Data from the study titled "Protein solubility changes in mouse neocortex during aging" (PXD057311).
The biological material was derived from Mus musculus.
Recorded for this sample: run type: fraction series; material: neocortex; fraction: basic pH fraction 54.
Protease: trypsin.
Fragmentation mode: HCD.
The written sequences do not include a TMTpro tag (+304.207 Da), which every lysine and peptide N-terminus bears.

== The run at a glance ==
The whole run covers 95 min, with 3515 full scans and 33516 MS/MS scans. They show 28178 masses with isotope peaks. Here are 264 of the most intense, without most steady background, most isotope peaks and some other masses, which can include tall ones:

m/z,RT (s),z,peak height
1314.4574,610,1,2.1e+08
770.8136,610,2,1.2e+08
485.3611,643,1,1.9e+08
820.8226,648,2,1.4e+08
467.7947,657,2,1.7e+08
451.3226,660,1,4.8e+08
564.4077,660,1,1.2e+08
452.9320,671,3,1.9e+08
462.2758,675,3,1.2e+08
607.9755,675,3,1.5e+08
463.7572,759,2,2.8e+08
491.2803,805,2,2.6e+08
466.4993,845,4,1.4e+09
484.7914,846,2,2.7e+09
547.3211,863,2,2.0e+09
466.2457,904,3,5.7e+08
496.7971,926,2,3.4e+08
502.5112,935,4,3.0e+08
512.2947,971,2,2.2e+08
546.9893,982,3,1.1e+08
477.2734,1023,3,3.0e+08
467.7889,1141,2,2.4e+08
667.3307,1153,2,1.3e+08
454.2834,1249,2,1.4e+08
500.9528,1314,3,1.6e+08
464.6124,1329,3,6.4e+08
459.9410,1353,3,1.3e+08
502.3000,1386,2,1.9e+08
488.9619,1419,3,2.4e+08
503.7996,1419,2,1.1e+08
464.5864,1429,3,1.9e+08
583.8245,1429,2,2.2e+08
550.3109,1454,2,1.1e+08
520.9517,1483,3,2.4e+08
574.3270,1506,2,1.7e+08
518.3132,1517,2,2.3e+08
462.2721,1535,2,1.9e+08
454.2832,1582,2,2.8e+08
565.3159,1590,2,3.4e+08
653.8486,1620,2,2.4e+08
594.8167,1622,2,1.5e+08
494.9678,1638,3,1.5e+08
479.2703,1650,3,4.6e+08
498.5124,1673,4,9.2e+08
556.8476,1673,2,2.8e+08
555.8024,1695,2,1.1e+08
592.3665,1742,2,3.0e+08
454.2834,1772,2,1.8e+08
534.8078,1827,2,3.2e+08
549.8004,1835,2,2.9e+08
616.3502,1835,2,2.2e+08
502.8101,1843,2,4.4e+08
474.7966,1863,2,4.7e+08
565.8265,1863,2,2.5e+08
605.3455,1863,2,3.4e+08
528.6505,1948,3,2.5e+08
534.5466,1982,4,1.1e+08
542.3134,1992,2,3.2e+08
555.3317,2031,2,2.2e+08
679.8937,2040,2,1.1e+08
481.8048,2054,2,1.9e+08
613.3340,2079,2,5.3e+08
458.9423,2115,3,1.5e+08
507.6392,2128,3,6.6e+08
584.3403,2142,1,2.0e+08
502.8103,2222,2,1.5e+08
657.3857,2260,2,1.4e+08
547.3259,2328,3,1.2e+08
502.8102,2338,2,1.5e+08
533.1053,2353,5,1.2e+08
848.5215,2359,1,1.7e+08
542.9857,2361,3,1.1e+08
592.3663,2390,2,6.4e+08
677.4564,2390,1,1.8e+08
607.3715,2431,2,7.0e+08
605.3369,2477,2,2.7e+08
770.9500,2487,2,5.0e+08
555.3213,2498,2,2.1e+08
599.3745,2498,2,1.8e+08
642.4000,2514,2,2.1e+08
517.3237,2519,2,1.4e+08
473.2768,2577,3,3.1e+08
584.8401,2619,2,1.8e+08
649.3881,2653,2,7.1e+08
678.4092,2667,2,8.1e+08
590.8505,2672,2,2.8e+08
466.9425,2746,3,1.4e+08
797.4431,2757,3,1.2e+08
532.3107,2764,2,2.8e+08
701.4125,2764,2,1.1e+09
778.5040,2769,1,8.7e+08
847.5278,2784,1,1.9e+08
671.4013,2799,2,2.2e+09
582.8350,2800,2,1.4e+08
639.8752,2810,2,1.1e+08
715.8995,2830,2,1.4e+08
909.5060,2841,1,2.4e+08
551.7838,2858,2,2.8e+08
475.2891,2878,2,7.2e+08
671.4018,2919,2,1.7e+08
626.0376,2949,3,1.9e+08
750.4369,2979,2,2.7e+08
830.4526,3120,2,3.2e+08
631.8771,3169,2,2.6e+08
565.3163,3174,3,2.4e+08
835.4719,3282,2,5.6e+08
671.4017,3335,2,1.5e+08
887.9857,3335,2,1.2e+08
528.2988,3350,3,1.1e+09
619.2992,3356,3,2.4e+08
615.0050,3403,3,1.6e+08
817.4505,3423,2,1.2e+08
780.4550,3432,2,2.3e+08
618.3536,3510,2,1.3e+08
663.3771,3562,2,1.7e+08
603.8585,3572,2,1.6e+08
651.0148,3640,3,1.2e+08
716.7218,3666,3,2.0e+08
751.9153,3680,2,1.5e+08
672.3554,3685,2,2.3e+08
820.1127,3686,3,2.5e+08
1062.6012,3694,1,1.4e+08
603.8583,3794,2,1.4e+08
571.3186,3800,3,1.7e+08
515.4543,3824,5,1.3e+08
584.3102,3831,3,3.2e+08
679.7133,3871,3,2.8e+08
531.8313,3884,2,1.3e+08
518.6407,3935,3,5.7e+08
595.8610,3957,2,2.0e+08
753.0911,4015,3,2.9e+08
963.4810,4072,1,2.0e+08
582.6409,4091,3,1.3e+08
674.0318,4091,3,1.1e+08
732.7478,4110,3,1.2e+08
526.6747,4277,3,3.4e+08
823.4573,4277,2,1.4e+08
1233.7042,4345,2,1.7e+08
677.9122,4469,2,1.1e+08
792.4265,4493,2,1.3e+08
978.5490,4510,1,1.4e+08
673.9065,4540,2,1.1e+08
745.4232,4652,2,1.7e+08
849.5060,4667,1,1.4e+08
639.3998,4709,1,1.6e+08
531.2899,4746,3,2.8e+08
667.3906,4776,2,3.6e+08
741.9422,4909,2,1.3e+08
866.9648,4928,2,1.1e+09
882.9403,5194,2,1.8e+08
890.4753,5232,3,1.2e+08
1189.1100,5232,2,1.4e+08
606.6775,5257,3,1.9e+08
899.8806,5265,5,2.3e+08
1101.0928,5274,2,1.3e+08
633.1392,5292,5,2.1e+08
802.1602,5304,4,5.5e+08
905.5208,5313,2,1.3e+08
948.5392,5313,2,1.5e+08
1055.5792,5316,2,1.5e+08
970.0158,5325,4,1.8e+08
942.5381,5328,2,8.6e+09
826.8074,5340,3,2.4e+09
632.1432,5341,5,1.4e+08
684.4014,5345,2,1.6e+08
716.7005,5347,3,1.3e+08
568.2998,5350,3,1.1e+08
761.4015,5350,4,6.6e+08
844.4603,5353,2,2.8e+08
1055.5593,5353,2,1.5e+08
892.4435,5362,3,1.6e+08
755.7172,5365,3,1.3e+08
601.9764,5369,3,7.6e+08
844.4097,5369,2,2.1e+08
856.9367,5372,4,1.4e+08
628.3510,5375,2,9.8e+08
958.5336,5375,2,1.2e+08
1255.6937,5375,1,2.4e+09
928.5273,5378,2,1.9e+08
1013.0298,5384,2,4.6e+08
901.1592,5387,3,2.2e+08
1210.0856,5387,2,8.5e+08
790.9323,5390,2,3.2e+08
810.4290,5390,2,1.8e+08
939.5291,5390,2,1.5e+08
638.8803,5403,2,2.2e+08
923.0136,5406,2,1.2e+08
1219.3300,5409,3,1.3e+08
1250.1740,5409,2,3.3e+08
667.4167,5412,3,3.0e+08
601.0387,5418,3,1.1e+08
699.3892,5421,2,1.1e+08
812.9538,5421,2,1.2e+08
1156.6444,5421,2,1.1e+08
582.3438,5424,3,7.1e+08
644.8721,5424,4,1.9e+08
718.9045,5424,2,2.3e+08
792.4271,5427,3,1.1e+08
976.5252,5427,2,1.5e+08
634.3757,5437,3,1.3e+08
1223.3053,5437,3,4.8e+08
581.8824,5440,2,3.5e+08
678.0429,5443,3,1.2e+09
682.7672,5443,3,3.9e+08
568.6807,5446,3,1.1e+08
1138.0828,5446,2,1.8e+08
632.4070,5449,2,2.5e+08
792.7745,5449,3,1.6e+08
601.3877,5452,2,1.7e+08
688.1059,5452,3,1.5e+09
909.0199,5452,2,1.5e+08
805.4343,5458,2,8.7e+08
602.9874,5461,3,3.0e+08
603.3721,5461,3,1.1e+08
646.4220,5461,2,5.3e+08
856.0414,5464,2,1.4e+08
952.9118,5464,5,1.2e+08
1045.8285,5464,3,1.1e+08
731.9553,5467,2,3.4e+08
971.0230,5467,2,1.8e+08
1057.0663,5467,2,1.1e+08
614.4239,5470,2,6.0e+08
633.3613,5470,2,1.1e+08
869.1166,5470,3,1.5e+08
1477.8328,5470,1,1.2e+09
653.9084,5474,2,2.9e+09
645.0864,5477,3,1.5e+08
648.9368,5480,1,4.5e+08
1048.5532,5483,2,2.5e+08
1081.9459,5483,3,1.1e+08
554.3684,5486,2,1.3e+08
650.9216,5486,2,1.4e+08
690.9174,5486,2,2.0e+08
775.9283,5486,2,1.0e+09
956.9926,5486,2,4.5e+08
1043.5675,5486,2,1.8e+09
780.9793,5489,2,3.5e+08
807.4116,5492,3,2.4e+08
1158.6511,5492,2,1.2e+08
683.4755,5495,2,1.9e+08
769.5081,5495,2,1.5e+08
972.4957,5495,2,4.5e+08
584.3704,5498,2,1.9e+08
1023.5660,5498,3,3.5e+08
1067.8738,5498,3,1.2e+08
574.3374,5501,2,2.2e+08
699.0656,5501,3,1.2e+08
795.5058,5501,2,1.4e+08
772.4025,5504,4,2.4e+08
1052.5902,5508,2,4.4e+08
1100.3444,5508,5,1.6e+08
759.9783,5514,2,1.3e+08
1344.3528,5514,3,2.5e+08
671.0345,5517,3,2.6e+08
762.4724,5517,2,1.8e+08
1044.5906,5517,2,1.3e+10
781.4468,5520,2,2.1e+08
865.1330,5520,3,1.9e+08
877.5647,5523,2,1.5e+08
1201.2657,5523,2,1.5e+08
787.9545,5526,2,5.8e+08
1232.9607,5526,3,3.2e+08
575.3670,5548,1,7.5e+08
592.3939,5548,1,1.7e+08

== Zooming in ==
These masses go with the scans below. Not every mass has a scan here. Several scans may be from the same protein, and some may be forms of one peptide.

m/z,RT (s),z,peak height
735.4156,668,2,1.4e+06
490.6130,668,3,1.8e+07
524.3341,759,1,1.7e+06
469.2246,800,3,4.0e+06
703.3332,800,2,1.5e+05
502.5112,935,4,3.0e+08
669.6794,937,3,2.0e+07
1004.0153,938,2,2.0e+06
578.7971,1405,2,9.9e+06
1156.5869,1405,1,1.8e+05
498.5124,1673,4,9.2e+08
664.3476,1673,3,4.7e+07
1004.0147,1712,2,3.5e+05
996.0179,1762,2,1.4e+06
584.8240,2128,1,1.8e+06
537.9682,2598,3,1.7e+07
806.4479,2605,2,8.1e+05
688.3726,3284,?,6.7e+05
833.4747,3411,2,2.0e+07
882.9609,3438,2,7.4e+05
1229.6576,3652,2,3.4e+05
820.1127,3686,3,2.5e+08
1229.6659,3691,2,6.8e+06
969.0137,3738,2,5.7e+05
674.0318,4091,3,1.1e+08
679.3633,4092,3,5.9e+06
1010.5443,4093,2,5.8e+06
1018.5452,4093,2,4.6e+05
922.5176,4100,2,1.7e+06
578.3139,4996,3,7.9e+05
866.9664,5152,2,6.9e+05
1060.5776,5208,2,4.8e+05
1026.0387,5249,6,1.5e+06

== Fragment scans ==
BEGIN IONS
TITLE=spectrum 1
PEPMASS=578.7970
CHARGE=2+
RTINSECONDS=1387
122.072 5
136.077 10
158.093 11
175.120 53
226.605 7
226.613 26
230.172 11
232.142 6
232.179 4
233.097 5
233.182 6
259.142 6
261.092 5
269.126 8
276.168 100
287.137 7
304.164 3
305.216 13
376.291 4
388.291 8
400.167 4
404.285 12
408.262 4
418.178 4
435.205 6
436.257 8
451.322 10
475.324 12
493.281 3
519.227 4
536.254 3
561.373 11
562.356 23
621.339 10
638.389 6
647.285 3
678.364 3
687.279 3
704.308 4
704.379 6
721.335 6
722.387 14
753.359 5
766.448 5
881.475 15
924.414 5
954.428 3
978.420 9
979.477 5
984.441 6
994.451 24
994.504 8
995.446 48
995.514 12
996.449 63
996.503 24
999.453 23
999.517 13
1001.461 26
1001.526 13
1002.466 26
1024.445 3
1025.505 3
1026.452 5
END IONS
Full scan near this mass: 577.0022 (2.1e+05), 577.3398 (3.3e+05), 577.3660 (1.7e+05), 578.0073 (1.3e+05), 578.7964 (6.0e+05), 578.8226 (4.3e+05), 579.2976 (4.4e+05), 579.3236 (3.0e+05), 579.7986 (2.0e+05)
Fragment ions:
158.093 → y_1-NH3
175.120 → y_1
287.137 → y_2-NH3
304.164 → y_2
305.216 → cleaved tag
408.262 → a_1
418.178 → y_3-NH3
435.205 → y_3
436.257 → b_1
493.281 → b_2
519.227 → y_4-NH3
536.254 → y_4
621.339 → b_3
647.285 → y_5-NH3
704.308 → y_6-NH3
704.379 → b_4-H2O
721.335 → y_6
722.387 → b_4
Best candidate: MGQTMER
Chance of being right: 99%

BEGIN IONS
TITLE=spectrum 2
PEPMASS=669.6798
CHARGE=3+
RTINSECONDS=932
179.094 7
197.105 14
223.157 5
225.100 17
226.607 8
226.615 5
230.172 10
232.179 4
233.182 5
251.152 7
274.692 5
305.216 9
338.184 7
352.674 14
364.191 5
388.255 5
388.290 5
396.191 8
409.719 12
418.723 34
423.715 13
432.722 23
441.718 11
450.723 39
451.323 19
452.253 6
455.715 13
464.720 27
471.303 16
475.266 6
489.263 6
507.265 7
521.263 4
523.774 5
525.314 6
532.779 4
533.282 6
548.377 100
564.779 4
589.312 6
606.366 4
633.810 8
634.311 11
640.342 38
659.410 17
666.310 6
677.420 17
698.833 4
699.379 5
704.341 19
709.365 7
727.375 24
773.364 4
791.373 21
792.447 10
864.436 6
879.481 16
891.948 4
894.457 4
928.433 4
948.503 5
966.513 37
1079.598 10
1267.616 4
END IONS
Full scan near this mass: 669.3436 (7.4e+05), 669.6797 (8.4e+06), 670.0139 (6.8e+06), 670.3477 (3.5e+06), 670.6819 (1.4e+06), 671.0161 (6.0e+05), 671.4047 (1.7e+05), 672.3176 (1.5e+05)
Fragment ions:
197.105 → internal-SH-CO
223.157 → internal-HL-CO
225.100 → internal-SH
251.152 → internal-HL
274.692 → y_2++
305.216 → cleaved tag
338.184 → internal-SHL
352.674 → b_3++
396.191 → b_4++
451.323 → y_1
452.253 → b_1
455.715 → b_5-H2O++
464.720 → b_5++
521.263 → b_6++
525.314 → b_2-CH4SO
548.377 → y_2
564.779 → b_7++
589.312 → b_2
640.342 → b_3-CH4SO
659.410 → y_3-H2O
677.420 → y_3
704.341 → b_3
727.375 → b_4-CH4SO
773.364 → b_4-H2O
791.373 → b_4
792.447 → y_4
864.436 → b_5-CH4SO
879.481 → y_5
928.433 → b_5
948.503 → y_6-H2O
966.513 → y_6
1079.598 → y_7
Best candidate: M[+15.9949]HDSHLSSDEPK
Chance of being right: 99%

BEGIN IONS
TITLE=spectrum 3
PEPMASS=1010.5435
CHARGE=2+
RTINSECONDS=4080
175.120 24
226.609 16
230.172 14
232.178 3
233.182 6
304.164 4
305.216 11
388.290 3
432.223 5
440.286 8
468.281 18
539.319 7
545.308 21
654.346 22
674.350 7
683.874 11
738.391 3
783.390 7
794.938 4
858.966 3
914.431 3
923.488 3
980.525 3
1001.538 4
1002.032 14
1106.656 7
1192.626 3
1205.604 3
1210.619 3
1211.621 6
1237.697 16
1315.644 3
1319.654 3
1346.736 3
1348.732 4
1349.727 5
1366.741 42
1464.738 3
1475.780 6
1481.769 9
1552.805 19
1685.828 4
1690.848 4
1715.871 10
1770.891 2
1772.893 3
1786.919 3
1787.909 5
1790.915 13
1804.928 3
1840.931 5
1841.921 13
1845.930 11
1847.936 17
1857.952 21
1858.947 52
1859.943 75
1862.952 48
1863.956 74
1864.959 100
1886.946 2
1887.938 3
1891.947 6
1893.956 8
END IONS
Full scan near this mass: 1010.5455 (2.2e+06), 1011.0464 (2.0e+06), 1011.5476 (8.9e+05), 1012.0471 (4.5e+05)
Fragment ions:
175.120 → y_1
304.164 → y_2
305.216 → cleaved tag
432.223 → y_3
440.286 → a_1
468.281 → b_1
539.319 → b_2
545.308 → y_4
654.346 → b_3
674.350 → y_5
683.874 → y_8++
738.391 → b_7++
783.390 → b_4
794.938 → b_8++
858.966 → b_9++
914.431 → b_5
923.488 → b_10++
1001.538 → p-H2O++
1002.032 → p-NH3++
1106.656 → y_6
1237.697 → y_7
1346.736 → b_6
1348.732 → y_8-H2O
1349.727 → y_8-H2O 13C
1366.741 → y_8
1464.738 → y_9-NH3
1475.780 → b_7
1481.769 → y_9
1552.805 → y_10
Best candidate: YADEMKEIQER
Chance of being right: 99%

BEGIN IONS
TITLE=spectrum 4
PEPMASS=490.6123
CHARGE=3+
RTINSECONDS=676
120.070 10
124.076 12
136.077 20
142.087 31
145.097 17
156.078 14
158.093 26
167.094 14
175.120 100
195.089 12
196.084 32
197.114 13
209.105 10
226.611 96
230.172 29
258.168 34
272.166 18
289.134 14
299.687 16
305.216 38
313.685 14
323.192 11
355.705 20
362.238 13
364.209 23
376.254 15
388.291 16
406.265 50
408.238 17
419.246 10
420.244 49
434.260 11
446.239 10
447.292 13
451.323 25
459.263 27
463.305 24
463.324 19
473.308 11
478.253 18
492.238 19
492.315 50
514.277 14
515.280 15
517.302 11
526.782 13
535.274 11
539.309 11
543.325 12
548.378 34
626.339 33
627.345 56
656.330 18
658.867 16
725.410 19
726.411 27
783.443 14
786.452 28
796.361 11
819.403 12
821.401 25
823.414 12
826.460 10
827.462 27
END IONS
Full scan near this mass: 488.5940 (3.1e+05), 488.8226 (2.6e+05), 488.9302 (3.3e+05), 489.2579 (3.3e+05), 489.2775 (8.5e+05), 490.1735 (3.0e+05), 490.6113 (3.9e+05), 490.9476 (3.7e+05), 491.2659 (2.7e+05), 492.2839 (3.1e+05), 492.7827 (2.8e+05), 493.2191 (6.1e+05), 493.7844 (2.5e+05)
Fragment ions:
158.093 → y_1-NH3
175.120 → y_1
272.166 → b_2++
305.216 → cleaved tag
313.685 → b_3-H2O++
364.209 → b_4-H2O++
406.265 → b_1
539.309 → y_5
543.325 → b_2
626.339 → y_6
725.410 → y_7
826.460 → y_8
Best candidate: THTTVSGVAHR
Chance of being right: 99%

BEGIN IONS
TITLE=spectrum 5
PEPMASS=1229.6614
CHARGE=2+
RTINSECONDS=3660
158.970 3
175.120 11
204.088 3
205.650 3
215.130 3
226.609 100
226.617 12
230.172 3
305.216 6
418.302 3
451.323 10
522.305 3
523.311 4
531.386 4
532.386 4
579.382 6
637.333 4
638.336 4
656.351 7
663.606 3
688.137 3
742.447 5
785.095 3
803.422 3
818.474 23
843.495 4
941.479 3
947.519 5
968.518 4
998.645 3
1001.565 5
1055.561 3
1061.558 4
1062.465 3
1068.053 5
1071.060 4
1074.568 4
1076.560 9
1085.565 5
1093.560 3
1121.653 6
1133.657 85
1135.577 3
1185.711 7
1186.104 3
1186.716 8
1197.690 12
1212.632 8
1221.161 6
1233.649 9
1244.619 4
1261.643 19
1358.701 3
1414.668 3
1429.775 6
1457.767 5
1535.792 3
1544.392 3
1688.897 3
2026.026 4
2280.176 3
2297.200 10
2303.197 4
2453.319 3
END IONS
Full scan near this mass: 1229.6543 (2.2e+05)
Fragment ions:
305.216 → cleaved tag
418.302 → b_1
451.323 → y_1
579.382 → y_2
742.447 → y_3
818.474 → b_4
843.495 → y_4
947.519 → b_5
1001.565 → y_6
1061.558 → b_6
1197.690 → y_8
1221.161 → p-NH3++
1233.649 → a_8
1244.619 → b_8-NH3
1261.643 → b_8
1358.701 → b_9
1429.775 → a_10
1457.767 → b_10
Best candidate: LREDENAEPVGTTYQK
Chance of being right: 99%

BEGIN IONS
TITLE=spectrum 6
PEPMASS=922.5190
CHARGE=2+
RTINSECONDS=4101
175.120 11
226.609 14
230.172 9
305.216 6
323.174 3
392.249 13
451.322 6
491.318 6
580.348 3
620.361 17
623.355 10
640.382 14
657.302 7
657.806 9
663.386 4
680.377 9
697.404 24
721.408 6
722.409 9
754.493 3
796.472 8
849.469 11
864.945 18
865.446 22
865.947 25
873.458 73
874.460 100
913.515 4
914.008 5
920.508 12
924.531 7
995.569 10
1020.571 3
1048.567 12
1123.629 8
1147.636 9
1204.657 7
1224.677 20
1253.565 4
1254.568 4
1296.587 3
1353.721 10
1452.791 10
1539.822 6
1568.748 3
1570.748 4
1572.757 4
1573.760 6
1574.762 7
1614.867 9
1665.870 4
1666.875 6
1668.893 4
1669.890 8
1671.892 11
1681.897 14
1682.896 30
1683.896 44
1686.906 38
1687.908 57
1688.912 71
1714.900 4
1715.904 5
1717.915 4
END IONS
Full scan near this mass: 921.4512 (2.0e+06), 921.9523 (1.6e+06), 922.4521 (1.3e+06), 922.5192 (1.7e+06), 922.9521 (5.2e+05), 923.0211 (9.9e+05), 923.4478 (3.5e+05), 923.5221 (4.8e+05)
Fragment ions:
175.120 → y_1
305.216 → cleaved tag
323.174 → internal-GPPA
392.249 → b_1
491.318 → b_2
620.361 → b_3
623.355 → y_6-NH3
640.382 → y_6
680.377 → y_7-NH3
697.404 → y_7
721.408 → b_4
796.472 → y_8
849.469 → b_5
913.515 → p-H2O++
914.008 → p-NH3++
920.508 → b_6
924.531 → y_9
995.569 → y_10
1020.571 → a_7
1048.567 → b_7
1123.629 → y_11
1147.636 → b_8
1204.657 → b_9
1224.677 → y_12
1353.721 → y_13
1452.791 → y_14
Best candidate: SVETQAQVGPPALSR
Chance of being right: 99%

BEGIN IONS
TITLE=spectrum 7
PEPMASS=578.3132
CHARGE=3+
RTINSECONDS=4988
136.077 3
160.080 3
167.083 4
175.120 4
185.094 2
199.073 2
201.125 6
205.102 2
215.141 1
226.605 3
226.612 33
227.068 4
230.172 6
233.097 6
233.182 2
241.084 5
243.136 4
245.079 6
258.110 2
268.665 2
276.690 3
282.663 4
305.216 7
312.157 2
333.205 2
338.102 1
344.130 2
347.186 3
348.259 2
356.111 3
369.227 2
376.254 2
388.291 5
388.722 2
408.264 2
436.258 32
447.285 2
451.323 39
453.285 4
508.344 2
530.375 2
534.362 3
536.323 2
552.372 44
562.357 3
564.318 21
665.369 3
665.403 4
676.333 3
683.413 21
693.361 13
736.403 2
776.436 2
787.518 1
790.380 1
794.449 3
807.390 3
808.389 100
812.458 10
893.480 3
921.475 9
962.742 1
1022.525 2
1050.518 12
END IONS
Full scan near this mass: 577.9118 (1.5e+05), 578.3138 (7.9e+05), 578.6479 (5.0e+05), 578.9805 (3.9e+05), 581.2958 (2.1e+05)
Fragment ions:
205.102 → internal-MT-CO
215.141 → internal-IE-CO
227.068 → internal-ED-H2O
233.097 → internal-MT
243.136 → internal-IE
245.079 → internal-ED
258.110 → internal-QE
276.690 → y_2++
305.216 → cleaved tag
333.205 → y_3-H2O++
408.264 → a_1
436.258 → b_1
451.323 → y_1
534.362 → y_2-H2O
536.323 → a_2
552.372 → y_2
564.318 → b_2
665.369 → a_3
665.403 → y_3-H2O
676.333 → b_3-NH3
683.413 → y_3
693.361 → b_3
790.380 → b_4-H2O
794.449 → y_4-H2O
808.389 → b_4
812.458 → y_4
893.480 → a_5
921.475 → b_5
1022.525 → a_6
1050.518 → b_6
Best candidate: MQEDIEMTK
Chance of being right: 99%

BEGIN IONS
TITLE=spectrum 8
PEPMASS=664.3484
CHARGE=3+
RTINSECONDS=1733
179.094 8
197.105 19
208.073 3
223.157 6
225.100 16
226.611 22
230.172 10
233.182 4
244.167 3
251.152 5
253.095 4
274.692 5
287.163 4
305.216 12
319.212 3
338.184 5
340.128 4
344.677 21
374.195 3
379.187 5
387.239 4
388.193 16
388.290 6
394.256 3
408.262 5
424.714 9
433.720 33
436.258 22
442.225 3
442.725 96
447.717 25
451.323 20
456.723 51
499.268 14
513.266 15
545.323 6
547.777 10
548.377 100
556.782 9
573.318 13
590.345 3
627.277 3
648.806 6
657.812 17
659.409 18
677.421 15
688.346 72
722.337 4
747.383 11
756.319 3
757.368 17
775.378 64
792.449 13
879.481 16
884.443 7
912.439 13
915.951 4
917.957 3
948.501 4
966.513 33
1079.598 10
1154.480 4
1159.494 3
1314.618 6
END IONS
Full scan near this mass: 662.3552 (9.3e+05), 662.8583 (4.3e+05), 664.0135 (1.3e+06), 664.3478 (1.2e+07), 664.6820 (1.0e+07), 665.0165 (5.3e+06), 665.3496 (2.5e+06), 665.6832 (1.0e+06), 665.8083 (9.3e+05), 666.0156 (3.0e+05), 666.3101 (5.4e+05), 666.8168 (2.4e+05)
Compared with scan 2, this peptide measures about 15.99 Da lighter. Recurring here: scan 2's y_1, y_2, y_2++, y_3, y_4, y_5, y_6 and y_7. Shifted by that mass, divided by the ion's charge: that scan's b_1 to 436.258, b_2 to 573.318, b_3 to 688.346, b_3++ to 344.677, b_4 to 775.378.
Fragment ions:
197.105 → internal-SH-CO
223.157 → internal-HL-CO
225.100 → internal-SH
251.152 → internal-HL
253.095 → internal-HD
274.692 → y_2++
287.163 → b_2++
305.216 → cleaved tag
338.184 → internal-SHL
340.128 → internal-HDS
344.677 → b_3++
379.187 → b_4-H2O++
388.193 → b_4++
408.262 → a_1
436.258 → b_1
447.717 → b_5-H2O++
451.323 → y_1
456.723 → b_5++
513.266 → b_6++
545.323 → a_2
547.777 → b_7-H2O++
548.377 → y_2
556.782 → b_7++
573.318 → b_2
648.806 → b_9-H2O++
657.812 → b_9++
659.409 → y_3-H2O
677.421 → y_3
688.346 → b_3
722.337 → b_10++
747.383 → a_4
757.368 → b_4-H2O
775.378 → b_4
792.449 → y_4
879.481 → y_5
884.443 → a_5
912.439 → b_5
948.501 → y_6-H2O
966.513 → y_6
1079.598 → y_7
1314.618 → b_9
Best candidate: MHDSHLSSDEPK
Chance of being right: 99%

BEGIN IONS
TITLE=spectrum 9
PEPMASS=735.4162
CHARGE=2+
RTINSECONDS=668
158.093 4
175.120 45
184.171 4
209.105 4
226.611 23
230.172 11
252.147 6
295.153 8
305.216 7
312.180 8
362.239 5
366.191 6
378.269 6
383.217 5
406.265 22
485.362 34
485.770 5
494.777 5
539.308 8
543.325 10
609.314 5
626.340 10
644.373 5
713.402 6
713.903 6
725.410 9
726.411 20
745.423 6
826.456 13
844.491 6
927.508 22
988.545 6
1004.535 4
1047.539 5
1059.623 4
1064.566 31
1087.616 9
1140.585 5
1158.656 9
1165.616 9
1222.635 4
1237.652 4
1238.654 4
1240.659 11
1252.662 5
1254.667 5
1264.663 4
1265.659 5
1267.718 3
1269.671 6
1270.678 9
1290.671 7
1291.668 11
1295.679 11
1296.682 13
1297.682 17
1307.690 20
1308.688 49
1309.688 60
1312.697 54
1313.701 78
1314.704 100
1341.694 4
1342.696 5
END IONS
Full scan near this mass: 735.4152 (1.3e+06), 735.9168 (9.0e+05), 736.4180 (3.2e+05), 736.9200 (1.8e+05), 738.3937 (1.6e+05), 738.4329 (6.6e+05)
The same neutral mass as scan 4, in a different charge state and at about the same time. Recurring here: that scan's b_1, b_2, y_1, y_5, y_6, y_7 and y_8.
Fragment ions:
158.093 → y_1-NH3
175.120 → y_1
295.153 → y_2-NH3
305.216 → cleaved tag
312.180 → y_2
366.191 → y_3-NH3
378.269 → a_1
383.217 → y_3
406.265 → b_1
485.770 → b_7-H2O++
494.777 → b_7++
539.308 → y_5
543.325 → b_2
609.314 → y_6-NH3
626.340 → y_6
644.373 → b_3
725.410 → y_7
726.411 → p-H2O++
745.423 → b_4
826.456 → y_8
844.491 → b_5
927.508 → y_9
988.545 → b_7
1047.539 → y_10-NH3
1059.623 → a_8
1064.566 → y_10
1087.616 → b_8
1158.656 → b_9
Best candidate: THTTVSGVAHR
Chance of being right: 99%

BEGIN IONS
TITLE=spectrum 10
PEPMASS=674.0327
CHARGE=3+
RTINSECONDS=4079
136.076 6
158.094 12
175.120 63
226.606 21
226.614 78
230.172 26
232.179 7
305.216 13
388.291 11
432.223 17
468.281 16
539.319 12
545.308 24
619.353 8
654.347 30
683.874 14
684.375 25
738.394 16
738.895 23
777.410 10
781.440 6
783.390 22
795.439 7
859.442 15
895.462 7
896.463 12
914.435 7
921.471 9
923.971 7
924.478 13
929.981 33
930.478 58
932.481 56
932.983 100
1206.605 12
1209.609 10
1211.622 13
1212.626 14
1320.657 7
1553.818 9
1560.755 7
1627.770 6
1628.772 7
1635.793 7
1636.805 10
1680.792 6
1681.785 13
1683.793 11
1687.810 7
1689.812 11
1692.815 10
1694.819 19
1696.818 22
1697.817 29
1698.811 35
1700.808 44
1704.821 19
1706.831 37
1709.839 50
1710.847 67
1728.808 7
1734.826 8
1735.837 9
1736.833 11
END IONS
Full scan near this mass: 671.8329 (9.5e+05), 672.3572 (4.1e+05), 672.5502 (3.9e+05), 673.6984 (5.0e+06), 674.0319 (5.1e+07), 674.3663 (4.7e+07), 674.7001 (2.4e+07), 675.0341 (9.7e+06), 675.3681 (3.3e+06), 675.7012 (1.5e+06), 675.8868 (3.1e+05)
Same neutral mass as scan 3, at another charge and at about the same time. The peaks in common include that scan's b_3, b_4, b_5, b_7++, y_1, y_3, y_4 and y_8++.
Fragment ions:
136.076 → Imm-Y
158.094 → y_1-NH3
175.120 → y_1
305.216 → cleaved tag
432.223 → y_3
468.281 → b_1
539.319 → b_2
545.308 → y_4
619.353 → y_7++
654.347 → b_3
683.874 → y_8++
738.394 → b_7++
738.895 → b_7++ 13C
783.390 → b_4
914.435 → b_5
Best candidate: YADEMKEIQER
Chance of being right: 99%

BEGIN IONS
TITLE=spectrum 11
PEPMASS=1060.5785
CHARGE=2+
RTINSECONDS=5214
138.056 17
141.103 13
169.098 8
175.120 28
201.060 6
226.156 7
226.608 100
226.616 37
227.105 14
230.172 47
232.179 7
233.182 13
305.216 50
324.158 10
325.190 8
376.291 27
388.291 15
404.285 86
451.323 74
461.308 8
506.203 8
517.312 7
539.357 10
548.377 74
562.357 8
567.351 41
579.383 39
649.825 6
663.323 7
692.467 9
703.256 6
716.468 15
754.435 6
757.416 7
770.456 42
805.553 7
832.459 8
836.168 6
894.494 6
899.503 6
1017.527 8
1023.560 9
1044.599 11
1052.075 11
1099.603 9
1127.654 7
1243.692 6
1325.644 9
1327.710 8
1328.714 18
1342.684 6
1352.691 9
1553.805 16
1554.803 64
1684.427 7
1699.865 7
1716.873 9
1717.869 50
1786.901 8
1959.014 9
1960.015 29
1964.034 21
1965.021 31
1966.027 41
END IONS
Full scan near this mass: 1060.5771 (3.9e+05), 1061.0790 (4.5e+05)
Fragment ions:
175.120 → y_1
305.216 → cleaved tag
325.190 → internal-PGVA
376.291 → a_1
404.285 → b_1
517.312 → y_5
539.357 → a_2
567.351 → b_2
770.456 → y_8
894.494 → b_5
899.503 → y_9
1052.075 → p-NH3++
1327.710 → y_13
1553.805 → y_15
1716.873 → y_16
Best candidate: VYPETQAQEPGVAASLR
Chance of being right: 99%

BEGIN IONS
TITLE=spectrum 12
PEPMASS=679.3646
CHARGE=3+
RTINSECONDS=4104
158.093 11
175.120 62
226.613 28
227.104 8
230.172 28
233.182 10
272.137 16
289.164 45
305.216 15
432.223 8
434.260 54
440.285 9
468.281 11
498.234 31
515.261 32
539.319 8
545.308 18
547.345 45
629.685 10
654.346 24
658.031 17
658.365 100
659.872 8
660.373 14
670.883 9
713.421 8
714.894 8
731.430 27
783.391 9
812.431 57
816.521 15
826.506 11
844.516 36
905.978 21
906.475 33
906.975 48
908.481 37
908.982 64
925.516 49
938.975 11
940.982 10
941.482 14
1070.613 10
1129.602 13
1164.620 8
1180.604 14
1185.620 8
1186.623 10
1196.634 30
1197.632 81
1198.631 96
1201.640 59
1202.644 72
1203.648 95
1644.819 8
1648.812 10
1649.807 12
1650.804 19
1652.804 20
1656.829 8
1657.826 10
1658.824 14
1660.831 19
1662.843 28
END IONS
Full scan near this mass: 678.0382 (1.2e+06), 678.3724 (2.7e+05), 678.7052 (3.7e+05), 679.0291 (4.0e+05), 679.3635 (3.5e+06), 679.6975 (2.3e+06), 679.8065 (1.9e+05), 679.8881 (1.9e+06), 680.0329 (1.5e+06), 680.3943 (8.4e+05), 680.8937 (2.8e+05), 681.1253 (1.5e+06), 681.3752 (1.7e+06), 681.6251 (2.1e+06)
Against scan 10, the neutral mass is about 16.00 Da heavier. The peaks in common include that scan's b_1, b_2, b_3, b_4, y_1, y_3 and y_4.
Fragment ions:
158.093 → y_1-NH3
175.120 → y_1
305.216 → cleaved tag
432.223 → y_3
440.285 → a_1
468.281 → b_1
539.319 → b_2
545.308 → y_4
654.346 → b_3
658.031 → p-CH4SO+++
783.391 → b_4
Best candidate: YADEM[+15.9949]KEIQER
Chance of being right: 90%
Further peaks fit a co-eluting peptide: ELPSIPENR, 2+, precursor 679.89. Ions: y_2 289.164, y_4 515.261, b_2 547.345, b_4 731.430, y_7 812.431, b_5 844.516, y_8 925.516, b_7 1070.613

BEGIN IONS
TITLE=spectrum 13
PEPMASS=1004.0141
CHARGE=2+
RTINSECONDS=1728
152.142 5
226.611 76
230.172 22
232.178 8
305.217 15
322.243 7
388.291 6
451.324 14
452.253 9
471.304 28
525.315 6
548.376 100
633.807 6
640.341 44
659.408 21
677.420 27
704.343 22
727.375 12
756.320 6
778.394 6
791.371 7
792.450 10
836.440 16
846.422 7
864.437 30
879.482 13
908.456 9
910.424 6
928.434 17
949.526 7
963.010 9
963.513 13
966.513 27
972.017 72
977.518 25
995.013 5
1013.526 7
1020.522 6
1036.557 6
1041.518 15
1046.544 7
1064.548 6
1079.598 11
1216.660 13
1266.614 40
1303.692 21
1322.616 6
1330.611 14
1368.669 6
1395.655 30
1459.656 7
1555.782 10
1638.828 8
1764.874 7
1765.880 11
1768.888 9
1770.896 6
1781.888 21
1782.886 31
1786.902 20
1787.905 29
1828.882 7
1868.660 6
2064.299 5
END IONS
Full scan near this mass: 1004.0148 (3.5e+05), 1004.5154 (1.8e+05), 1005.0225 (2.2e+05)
The same neutral mass as scan 2, in a different charge state, but 13 min later. Shared peaks include scan 2's b_5, y_1, y_2, y_3, y_4, y_5, y_6 and y_7.
Fragment ions:
305.217 → cleaved tag
451.324 → y_1
452.253 → b_1
525.315 → b_2-CH4SO
548.376 → y_2
640.341 → b_3-CH4SO
659.408 → y_3-H2O
677.420 → y_3
704.343 → b_3
727.375 → b_4-CH4SO
778.394 → y_11++
791.371 → b_4
792.450 → y_4
864.437 → b_5-CH4SO
879.482 → y_5
910.424 → b_5-H2O
928.434 → b_5
966.513 → y_6
972.017 → p-CH4SO++
977.518 → b_6-CH4SO
995.013 → p-H2O++
1013.526 → a_6
1041.518 → b_6
1064.548 → b_7-CH4SO
1079.598 → y_7
1216.660 → y_8
1266.614 → b_9-CH4SO
1303.692 → y_9
1330.611 → b_9
1395.655 → b_10-CH4SO
1459.656 → b_10
1555.782 → y_11
Best candidate: M[+15.9949]HDSHLSSDEPK
Chance of being right: 99%

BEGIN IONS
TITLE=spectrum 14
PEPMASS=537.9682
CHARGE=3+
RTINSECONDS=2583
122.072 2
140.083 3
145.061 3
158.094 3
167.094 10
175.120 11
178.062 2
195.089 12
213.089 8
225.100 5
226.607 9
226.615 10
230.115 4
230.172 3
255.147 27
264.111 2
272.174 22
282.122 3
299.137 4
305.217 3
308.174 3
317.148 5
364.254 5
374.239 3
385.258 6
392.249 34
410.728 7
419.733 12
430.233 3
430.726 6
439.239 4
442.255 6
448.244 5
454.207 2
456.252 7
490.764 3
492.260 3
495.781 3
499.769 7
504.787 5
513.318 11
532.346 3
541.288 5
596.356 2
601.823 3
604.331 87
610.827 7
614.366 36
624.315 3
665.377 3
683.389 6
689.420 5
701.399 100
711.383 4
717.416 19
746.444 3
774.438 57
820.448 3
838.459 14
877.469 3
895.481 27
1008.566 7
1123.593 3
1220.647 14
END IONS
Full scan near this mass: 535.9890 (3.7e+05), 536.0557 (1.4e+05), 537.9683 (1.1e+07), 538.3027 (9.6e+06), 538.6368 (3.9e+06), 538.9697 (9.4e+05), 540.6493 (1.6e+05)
Fragment ions:
158.094 → y_1-NH3
167.094 → internal-GH-CO
175.120 → y_1
195.089 → internal-GH
213.089 → internal-PD
225.100 → internal-HS
230.115 → internal-TQ
255.147 → y_2-NH3
264.111 → internal-GHS-H2O
272.174 → y_2
282.122 → internal-GHS
299.137 → internal-STQ-H2O
305.217 → cleaved tag
308.174 → internal-LGH
317.148 → internal-STQ
364.254 → a_1
385.258 → y_3
392.249 → b_1
410.728 → y_7-H2O++
419.733 → y_7++
430.233 → internal-STQI
439.239 → y_8-H2O++
448.244 → y_8++
454.207 → internal-HSTQ
456.252 → b_6++
490.764 → b_7-H2O++
495.781 → y_9-H2O++
499.769 → b_7++
504.787 → y_9++
513.318 → y_4
541.288 → b_8-H2O++
596.356 → y_5-H2O
601.823 → y_11-H2O++
604.331 → b_3
610.827 → y_11++
614.366 → y_5
683.389 → y_6-H2O
689.420 → a_4
701.399 → y_6
717.416 → b_4
746.444 → a_5
774.438 → b_5
820.448 → y_7-H2O
838.459 → y_7
877.469 → y_8-H2O
895.481 → y_8
1008.566 → y_9
1123.593 → y_10
1220.647 → y_11
Best candidate: SPDLGHSTQIPR
Chance of being right: 99%

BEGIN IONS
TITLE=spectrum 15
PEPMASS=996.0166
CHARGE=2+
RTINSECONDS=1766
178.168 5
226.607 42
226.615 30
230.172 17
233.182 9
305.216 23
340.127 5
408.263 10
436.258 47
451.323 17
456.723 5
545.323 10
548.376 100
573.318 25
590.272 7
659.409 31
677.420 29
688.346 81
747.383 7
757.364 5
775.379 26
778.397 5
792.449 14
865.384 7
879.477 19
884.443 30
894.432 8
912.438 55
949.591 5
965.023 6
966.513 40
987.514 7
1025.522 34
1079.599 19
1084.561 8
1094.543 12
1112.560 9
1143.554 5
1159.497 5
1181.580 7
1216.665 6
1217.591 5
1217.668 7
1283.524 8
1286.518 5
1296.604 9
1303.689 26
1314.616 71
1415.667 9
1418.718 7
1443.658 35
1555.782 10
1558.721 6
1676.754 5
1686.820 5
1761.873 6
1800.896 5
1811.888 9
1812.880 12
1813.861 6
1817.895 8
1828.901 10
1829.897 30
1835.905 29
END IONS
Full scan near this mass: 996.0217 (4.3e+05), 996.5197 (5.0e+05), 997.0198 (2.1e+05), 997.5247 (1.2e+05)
The same neutral mass as scan 8, in a different charge state. Recurring here: scan 8's b_9, y_1, y_2, y_3, y_4, y_5, y_6 and y_7.
Fragment ions:
305.216 → cleaved tag
340.127 → internal-HDS
408.263 → a_1
436.258 → b_1
451.323 → y_1
545.323 → a_2
548.376 → y_2
573.318 → b_2
659.409 → y_3-H2O
677.420 → y_3
688.346 → b_3
747.383 → a_4
757.364 → b_4-H2O
775.379 → b_4
778.397 → y_11++
792.449 → y_4
879.477 → y_5
884.443 → a_5
894.432 → b_5-H2O
912.438 → b_5
966.513 → y_6
1025.522 → b_6
1079.599 → y_7
1084.561 → a_7
1094.543 → b_7-H2O
1112.560 → b_7
1181.580 → b_8-H2O
1216.665 → y_8
1217.668 → y_8 13C
1296.604 → b_9-H2O
1303.689 → y_9
1314.616 → b_9
1415.667 → a_10
1418.718 → y_10
1443.658 → b_10
1555.782 → y_11
Best candidate: MHDSHLSSDEPK
Chance of being right: 99%

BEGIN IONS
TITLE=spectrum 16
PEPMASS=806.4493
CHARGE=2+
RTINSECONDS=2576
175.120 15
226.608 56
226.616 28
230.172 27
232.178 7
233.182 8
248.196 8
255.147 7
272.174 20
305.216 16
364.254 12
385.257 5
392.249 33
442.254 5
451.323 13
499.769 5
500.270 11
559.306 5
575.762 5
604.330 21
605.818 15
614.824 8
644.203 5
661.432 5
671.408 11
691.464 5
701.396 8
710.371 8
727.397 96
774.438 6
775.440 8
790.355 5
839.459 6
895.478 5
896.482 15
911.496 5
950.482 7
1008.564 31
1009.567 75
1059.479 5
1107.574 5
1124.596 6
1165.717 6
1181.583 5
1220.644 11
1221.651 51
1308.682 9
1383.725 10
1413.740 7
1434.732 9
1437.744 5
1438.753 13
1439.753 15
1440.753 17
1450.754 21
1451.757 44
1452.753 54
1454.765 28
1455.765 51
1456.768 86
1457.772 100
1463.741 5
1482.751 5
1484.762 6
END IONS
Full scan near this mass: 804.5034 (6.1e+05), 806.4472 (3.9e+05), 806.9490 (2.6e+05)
The same neutral mass as scan 14, at another charge and at about the same time. Shared peaks include that scan's b_7++, y_1, y_2, y_3, y_6, y_8, y_9 and y_11.
Fragment ions:
175.120 → y_1
255.147 → y_2-NH3
272.174 → y_2
305.216 → cleaved tag
364.254 → a_1
385.257 → y_3
392.249 → b_1
499.769 → b_7++
604.330 → b_3
701.396 → y_6
774.438 → b_5
895.478 → y_8
911.496 → b_6
1008.564 → y_9
1220.644 → y_11
Best candidate: SPDLGHSTQIPR
Chance of being right: 99%

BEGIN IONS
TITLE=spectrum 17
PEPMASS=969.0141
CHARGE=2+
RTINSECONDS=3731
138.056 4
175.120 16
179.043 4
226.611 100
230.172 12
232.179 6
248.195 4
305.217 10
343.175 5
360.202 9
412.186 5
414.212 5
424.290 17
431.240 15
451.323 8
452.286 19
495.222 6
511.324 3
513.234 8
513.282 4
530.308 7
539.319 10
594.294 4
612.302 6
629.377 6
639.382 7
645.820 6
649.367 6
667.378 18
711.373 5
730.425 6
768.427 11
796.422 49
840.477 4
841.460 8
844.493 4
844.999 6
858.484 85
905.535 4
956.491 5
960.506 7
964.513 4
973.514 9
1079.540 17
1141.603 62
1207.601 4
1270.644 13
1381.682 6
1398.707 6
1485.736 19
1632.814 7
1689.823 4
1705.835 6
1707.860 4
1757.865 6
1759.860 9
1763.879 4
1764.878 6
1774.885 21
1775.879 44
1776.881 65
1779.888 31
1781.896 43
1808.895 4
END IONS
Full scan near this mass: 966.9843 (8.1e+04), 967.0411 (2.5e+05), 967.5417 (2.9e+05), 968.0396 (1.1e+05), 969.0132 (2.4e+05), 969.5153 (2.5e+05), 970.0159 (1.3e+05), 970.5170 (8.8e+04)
Fragment ions:
175.120 → y_1
305.217 → cleaved tag
343.175 → y_3-NH3
360.202 → y_3
412.186 → internal-PADQ
414.212 → y_4-NH3
424.290 → a_1
431.240 → y_4
452.286 → b_1
511.324 → a_2
513.234 → internal-PADQT
513.282 → y_5-NH3
530.308 → y_5
539.319 → b_2
612.302 → internal-PADQTV
629.377 → y_6
639.382 → a_3
649.367 → b_3-H2O
667.378 → b_3
730.425 → y_7
768.427 → a_4
796.422 → b_4
840.477 → y_8-H2O
841.460 → y_8-NH3
858.484 → y_8
956.491 → y_9-NH3
960.506 → p-NH3++
964.513 → b_6
973.514 → y_9
1079.540 → b_7
1141.603 → y_11
1207.601 → b_8
1270.644 → y_12
1381.682 → y_13-NH3
1398.707 → y_13
1485.736 → y_14
Best candidate: FSQEPADQTVVAGQR
Chance of being right: 99%

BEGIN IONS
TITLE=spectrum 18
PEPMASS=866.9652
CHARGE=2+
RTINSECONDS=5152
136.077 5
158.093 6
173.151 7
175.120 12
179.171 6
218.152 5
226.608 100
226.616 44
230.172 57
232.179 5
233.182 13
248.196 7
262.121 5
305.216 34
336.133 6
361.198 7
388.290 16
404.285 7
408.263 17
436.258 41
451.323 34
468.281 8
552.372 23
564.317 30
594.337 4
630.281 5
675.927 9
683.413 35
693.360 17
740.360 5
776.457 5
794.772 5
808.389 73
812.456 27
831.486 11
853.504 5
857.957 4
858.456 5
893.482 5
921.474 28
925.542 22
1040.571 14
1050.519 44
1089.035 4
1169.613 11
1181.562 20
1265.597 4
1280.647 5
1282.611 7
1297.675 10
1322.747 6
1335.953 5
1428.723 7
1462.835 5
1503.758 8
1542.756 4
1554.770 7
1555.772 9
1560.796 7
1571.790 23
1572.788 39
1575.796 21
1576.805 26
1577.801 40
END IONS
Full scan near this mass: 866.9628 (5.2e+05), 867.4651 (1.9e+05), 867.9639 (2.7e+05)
The same neutral mass as scan 7, in a different charge state, but 3 min later. The peaks in common include that scan's b_3, b_4, b_5, b_6, y_1, y_2, y_3 and y_4.
Fragment ions:
305.216 → cleaved tag
408.263 → a_1
436.258 → b_1
451.323 → y_1
552.372 → y_2
564.317 → b_2
683.413 → y_3
693.360 → b_3
808.389 → b_4
812.456 → y_4
857.957 → p-H2O++
858.456 → p-NH3++
893.482 → a_5
921.474 → b_5
925.542 → y_5
1040.571 → y_6
1050.519 → b_6
1169.613 → y_7
1181.562 → b_7
1280.647 → y_8-NH3
1282.611 → b_8
1297.675 → y_8
Best candidate: MQEDIEMTK
Chance of being right: 99%

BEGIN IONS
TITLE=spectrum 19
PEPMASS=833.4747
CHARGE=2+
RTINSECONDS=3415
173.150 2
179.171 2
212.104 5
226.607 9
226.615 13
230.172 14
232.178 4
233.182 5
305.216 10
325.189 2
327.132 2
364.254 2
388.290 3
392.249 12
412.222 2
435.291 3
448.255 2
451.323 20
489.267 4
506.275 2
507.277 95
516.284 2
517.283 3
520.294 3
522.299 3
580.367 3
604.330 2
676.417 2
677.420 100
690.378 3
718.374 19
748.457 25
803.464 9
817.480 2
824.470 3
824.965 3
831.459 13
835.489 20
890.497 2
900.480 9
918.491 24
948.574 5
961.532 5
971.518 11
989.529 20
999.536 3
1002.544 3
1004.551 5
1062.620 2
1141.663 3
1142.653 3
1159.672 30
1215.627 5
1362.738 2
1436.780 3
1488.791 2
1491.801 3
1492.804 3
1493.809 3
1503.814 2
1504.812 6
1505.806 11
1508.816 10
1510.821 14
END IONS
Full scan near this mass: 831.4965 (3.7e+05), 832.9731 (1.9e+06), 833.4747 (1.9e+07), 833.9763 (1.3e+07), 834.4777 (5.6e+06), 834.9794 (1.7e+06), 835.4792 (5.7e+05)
Fragment ions:
212.104 → internal-PN
305.216 → cleaved tag
325.189 → internal-PNL
327.132 → internal-DPN
364.254 → a_1
392.249 → b_1
412.222 → internal-PNLS
451.323 → y_1
489.267 → b_2-H2O
507.277 → b_2
580.367 → y_2
604.330 → b_3
677.420 → y_3
690.378 → a_4
718.374 → b_4
748.457 → y_4
803.464 → a_5
817.480 → y_5-H2O
824.470 → p-H2O++
824.965 → p-NH3++
831.459 → b_5
835.489 → y_5
890.497 → a_6
900.480 → b_6-H2O
918.491 → b_6
948.574 → y_6
961.532 → a_7
971.518 → b_7-H2O
989.529 → b_7
1062.620 → y_7
1141.663 → y_8-H2O
1142.653 → y_8-NH3
1159.672 → y_8
1215.627 → b_9
Best candidate: SDPNLSAPEK
Chance of being right: 99%

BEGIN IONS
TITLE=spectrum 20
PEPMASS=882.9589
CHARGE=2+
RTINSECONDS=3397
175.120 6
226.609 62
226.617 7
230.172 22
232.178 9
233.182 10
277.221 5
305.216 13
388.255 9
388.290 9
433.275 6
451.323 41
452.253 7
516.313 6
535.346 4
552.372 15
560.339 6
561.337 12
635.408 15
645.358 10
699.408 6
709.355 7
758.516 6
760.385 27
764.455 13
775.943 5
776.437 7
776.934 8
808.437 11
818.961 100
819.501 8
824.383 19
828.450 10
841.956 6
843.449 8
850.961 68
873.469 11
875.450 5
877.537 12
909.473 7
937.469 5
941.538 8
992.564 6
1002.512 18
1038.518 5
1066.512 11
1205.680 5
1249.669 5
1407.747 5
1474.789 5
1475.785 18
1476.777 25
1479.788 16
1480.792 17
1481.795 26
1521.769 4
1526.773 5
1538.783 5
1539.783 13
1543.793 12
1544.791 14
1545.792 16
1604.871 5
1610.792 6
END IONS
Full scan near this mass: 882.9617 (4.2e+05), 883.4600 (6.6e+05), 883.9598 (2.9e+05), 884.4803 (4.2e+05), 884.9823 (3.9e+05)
Fragment ions:
305.216 → cleaved tag
451.323 → y_1
452.253 → b_1
516.313 → b_2-CH4SO
535.346 → y_2-NH3
552.372 → y_2
635.408 → y_3-CH4SO
645.358 → b_3-CH4SO
699.408 → y_3
709.355 → b_3
760.385 → b_4-CH4SO
764.455 → y_4-CH4SO
824.383 → b_4
828.450 → y_4
850.961 → p-CH4SO++
873.469 → b_5-CH4SO
877.537 → y_5-CH4SO
909.473 → a_5
937.469 → b_5
941.538 → y_5
992.564 → y_6-CH4SO
1002.512 → b_6-CH4SO
1038.518 → a_6
1066.512 → b_6
1249.669 → y_8-CH4SO
Best candidate: M[+15.9949]QEDIEM[+15.9949]TK
Chance of being right: 99%

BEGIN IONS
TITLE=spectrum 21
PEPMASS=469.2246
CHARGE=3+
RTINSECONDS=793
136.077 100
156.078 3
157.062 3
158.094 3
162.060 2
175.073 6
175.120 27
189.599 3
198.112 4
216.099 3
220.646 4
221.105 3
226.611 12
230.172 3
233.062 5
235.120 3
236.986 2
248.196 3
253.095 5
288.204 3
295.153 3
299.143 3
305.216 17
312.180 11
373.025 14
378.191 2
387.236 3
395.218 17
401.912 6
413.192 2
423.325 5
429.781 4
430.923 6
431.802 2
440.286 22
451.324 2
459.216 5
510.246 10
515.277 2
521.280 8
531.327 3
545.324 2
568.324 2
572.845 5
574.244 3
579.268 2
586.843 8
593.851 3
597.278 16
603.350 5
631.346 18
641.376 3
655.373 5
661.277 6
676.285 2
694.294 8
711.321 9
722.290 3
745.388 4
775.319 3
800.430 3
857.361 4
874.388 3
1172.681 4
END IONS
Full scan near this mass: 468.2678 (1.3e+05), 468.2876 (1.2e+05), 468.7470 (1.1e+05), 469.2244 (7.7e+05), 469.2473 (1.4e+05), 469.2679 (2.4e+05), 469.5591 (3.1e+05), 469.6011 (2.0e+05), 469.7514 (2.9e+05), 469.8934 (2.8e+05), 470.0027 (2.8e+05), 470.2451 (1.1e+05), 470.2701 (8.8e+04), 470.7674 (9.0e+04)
Fragment ions:
136.077 → Imm-Y
158.094 → y_1-NH3
175.120 → y_1
295.153 → y_2-NH3
305.216 → cleaved tag
312.180 → y_2
395.218 → y_3-CH4SO
440.286 → a_1
459.216 → y_3
510.246 → y_4-CH4SO
574.244 → y_4
597.278 → y_5-CH4SO
603.350 → a_2
631.346 → b_2
661.277 → y_5
711.321 → y_6-CH4SO
745.388 → b_3
775.319 → y_6
874.388 → y_7-CH4SO
Best candidate: YYNSDM[+15.9949]HR
Chance of being right: 99%

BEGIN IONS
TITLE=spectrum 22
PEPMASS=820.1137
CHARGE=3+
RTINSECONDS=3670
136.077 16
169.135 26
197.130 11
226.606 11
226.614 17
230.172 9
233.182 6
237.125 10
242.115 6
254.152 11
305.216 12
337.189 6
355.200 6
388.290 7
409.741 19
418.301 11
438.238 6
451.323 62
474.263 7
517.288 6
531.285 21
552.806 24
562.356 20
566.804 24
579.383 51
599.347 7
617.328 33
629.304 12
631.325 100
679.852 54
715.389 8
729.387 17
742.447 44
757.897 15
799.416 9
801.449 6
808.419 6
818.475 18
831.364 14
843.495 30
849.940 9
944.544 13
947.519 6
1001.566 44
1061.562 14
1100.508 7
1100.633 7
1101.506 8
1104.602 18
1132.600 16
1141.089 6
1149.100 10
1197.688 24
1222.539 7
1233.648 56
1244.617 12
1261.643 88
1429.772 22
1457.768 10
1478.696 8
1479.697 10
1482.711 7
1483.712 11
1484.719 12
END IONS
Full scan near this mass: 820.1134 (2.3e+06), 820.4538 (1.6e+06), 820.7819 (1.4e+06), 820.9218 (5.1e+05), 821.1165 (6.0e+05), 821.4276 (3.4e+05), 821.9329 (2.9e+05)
Same neutral mass as scan 5, at another charge and at about the same time. Recurring here: scan 5's b_8, b_10, y_1, y_2, y_3, y_4, y_6 and y_8.
Fragment ions:
136.077 → Imm-Y
169.135 → internal-PV-CO
197.130 → internal-PV
254.152 → internal-PVG
305.216 → cleaved tag
355.200 → internal-PVGT
409.741 → b_4++
418.301 → b_1
451.323 → y_1
474.263 → b_5++
531.285 → b_6++
562.356 → y_2-NH3
566.804 → b_7++
579.383 → y_2
599.347 → y_8++
631.325 → b_8++
679.852 → b_9++
729.387 → b_10++
742.447 → y_3
757.897 → b_11++
799.416 → b_12-H2O++
801.449 → b_4-NH3
808.419 → b_12++
818.475 → b_4
843.495 → y_4
849.940 → b_13-H2O++
944.544 → y_5
947.519 → b_5
1001.566 → y_6
1061.562 → b_6
1100.633 → y_7
1104.602 → a_7
1132.600 → b_7
1197.688 → y_8
1233.648 → a_8
1244.617 → b_8-NH3
1261.643 → b_8
1429.772 → a_10
1457.768 → b_10
Best candidate: LREDENAEPVGTTYQK
Chance of being right: 99%

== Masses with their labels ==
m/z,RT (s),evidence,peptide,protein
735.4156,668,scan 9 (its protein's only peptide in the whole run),THTTVSGVAHR,Pccb (rests on one peptide)
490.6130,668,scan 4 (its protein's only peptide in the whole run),THTTVSGVAHR,Pccb (rests on one peptide)
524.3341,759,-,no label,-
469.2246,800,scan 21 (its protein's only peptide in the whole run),YYNSDM[+15.9949]HR,Srm (rests on one peptide)
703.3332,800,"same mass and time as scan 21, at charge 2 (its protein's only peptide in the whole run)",YYNSDM[+15.9949]HR,Srm (rests on one peptide)
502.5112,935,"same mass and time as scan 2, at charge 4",M[+15.9949]HDSHLSSDEPK,Slc1a2
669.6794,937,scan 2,M[+15.9949]HDSHLSSDEPK,Slc1a2
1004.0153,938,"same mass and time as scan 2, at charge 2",M[+15.9949]HDSHLSSDEPK,Slc1a2
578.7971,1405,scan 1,MGQTMER,Hnrnpm
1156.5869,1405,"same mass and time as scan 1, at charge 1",MGQTMER,Hnrnpm
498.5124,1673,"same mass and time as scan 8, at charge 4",MHDSHLSSDEPK,Slc1a2
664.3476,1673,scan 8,MHDSHLSSDEPK,Slc1a2
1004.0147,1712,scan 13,M[+15.9949]HDSHLSSDEPK,Slc1a2
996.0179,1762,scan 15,MHDSHLSSDEPK,Slc1a2
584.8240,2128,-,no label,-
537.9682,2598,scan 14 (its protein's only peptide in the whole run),SPDLGHSTQIPR,Pacs1 (rests on one peptide)
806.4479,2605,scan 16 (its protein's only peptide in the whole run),SPDLGHSTQIPR,Pacs1 (rests on one peptide)
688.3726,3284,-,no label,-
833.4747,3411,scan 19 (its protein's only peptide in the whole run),SDPNLSAPEK,Dock4 (rests on one peptide)
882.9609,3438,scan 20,M[+15.9949]QEDIEM[+15.9949]TK,Slc1a2
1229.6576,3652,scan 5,LREDENAEPVGTTYQK,Dbn1
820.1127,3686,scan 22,LREDENAEPVGTTYQK,Dbn1
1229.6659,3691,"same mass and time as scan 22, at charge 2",LREDENAEPVGTTYQK,Dbn1
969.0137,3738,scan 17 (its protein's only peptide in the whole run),FSQEPADQTVVAGQR,Kirrel1 (rests on one peptide)
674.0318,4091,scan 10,YADEMKEIQER,Purb
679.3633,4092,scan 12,YADEM[+15.9949]KEIQER,Purb
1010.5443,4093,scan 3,YADEMKEIQER,Purb
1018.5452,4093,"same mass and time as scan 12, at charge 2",YADEM[+15.9949]KEIQER,Purb
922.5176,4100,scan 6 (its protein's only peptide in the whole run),SVETQAQVGPPALSR,Cog1 (rests on one peptide)
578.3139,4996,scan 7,MQEDIEMTK,Slc1a2
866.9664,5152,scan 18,MQEDIEMTK,Slc1a2
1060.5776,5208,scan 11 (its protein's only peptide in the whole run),VYPETQAQEPGVAASLR,Fstl4 (rests on one peptide)
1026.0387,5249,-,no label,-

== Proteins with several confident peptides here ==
- Scans 2, 7, 8, 13, 15, 18 and 20: 2 peptides of Excitatory amino acid transporter 2 (Slc1a2, P43006). These scans cover residues 18-29 and 509-517 of its 572 residues.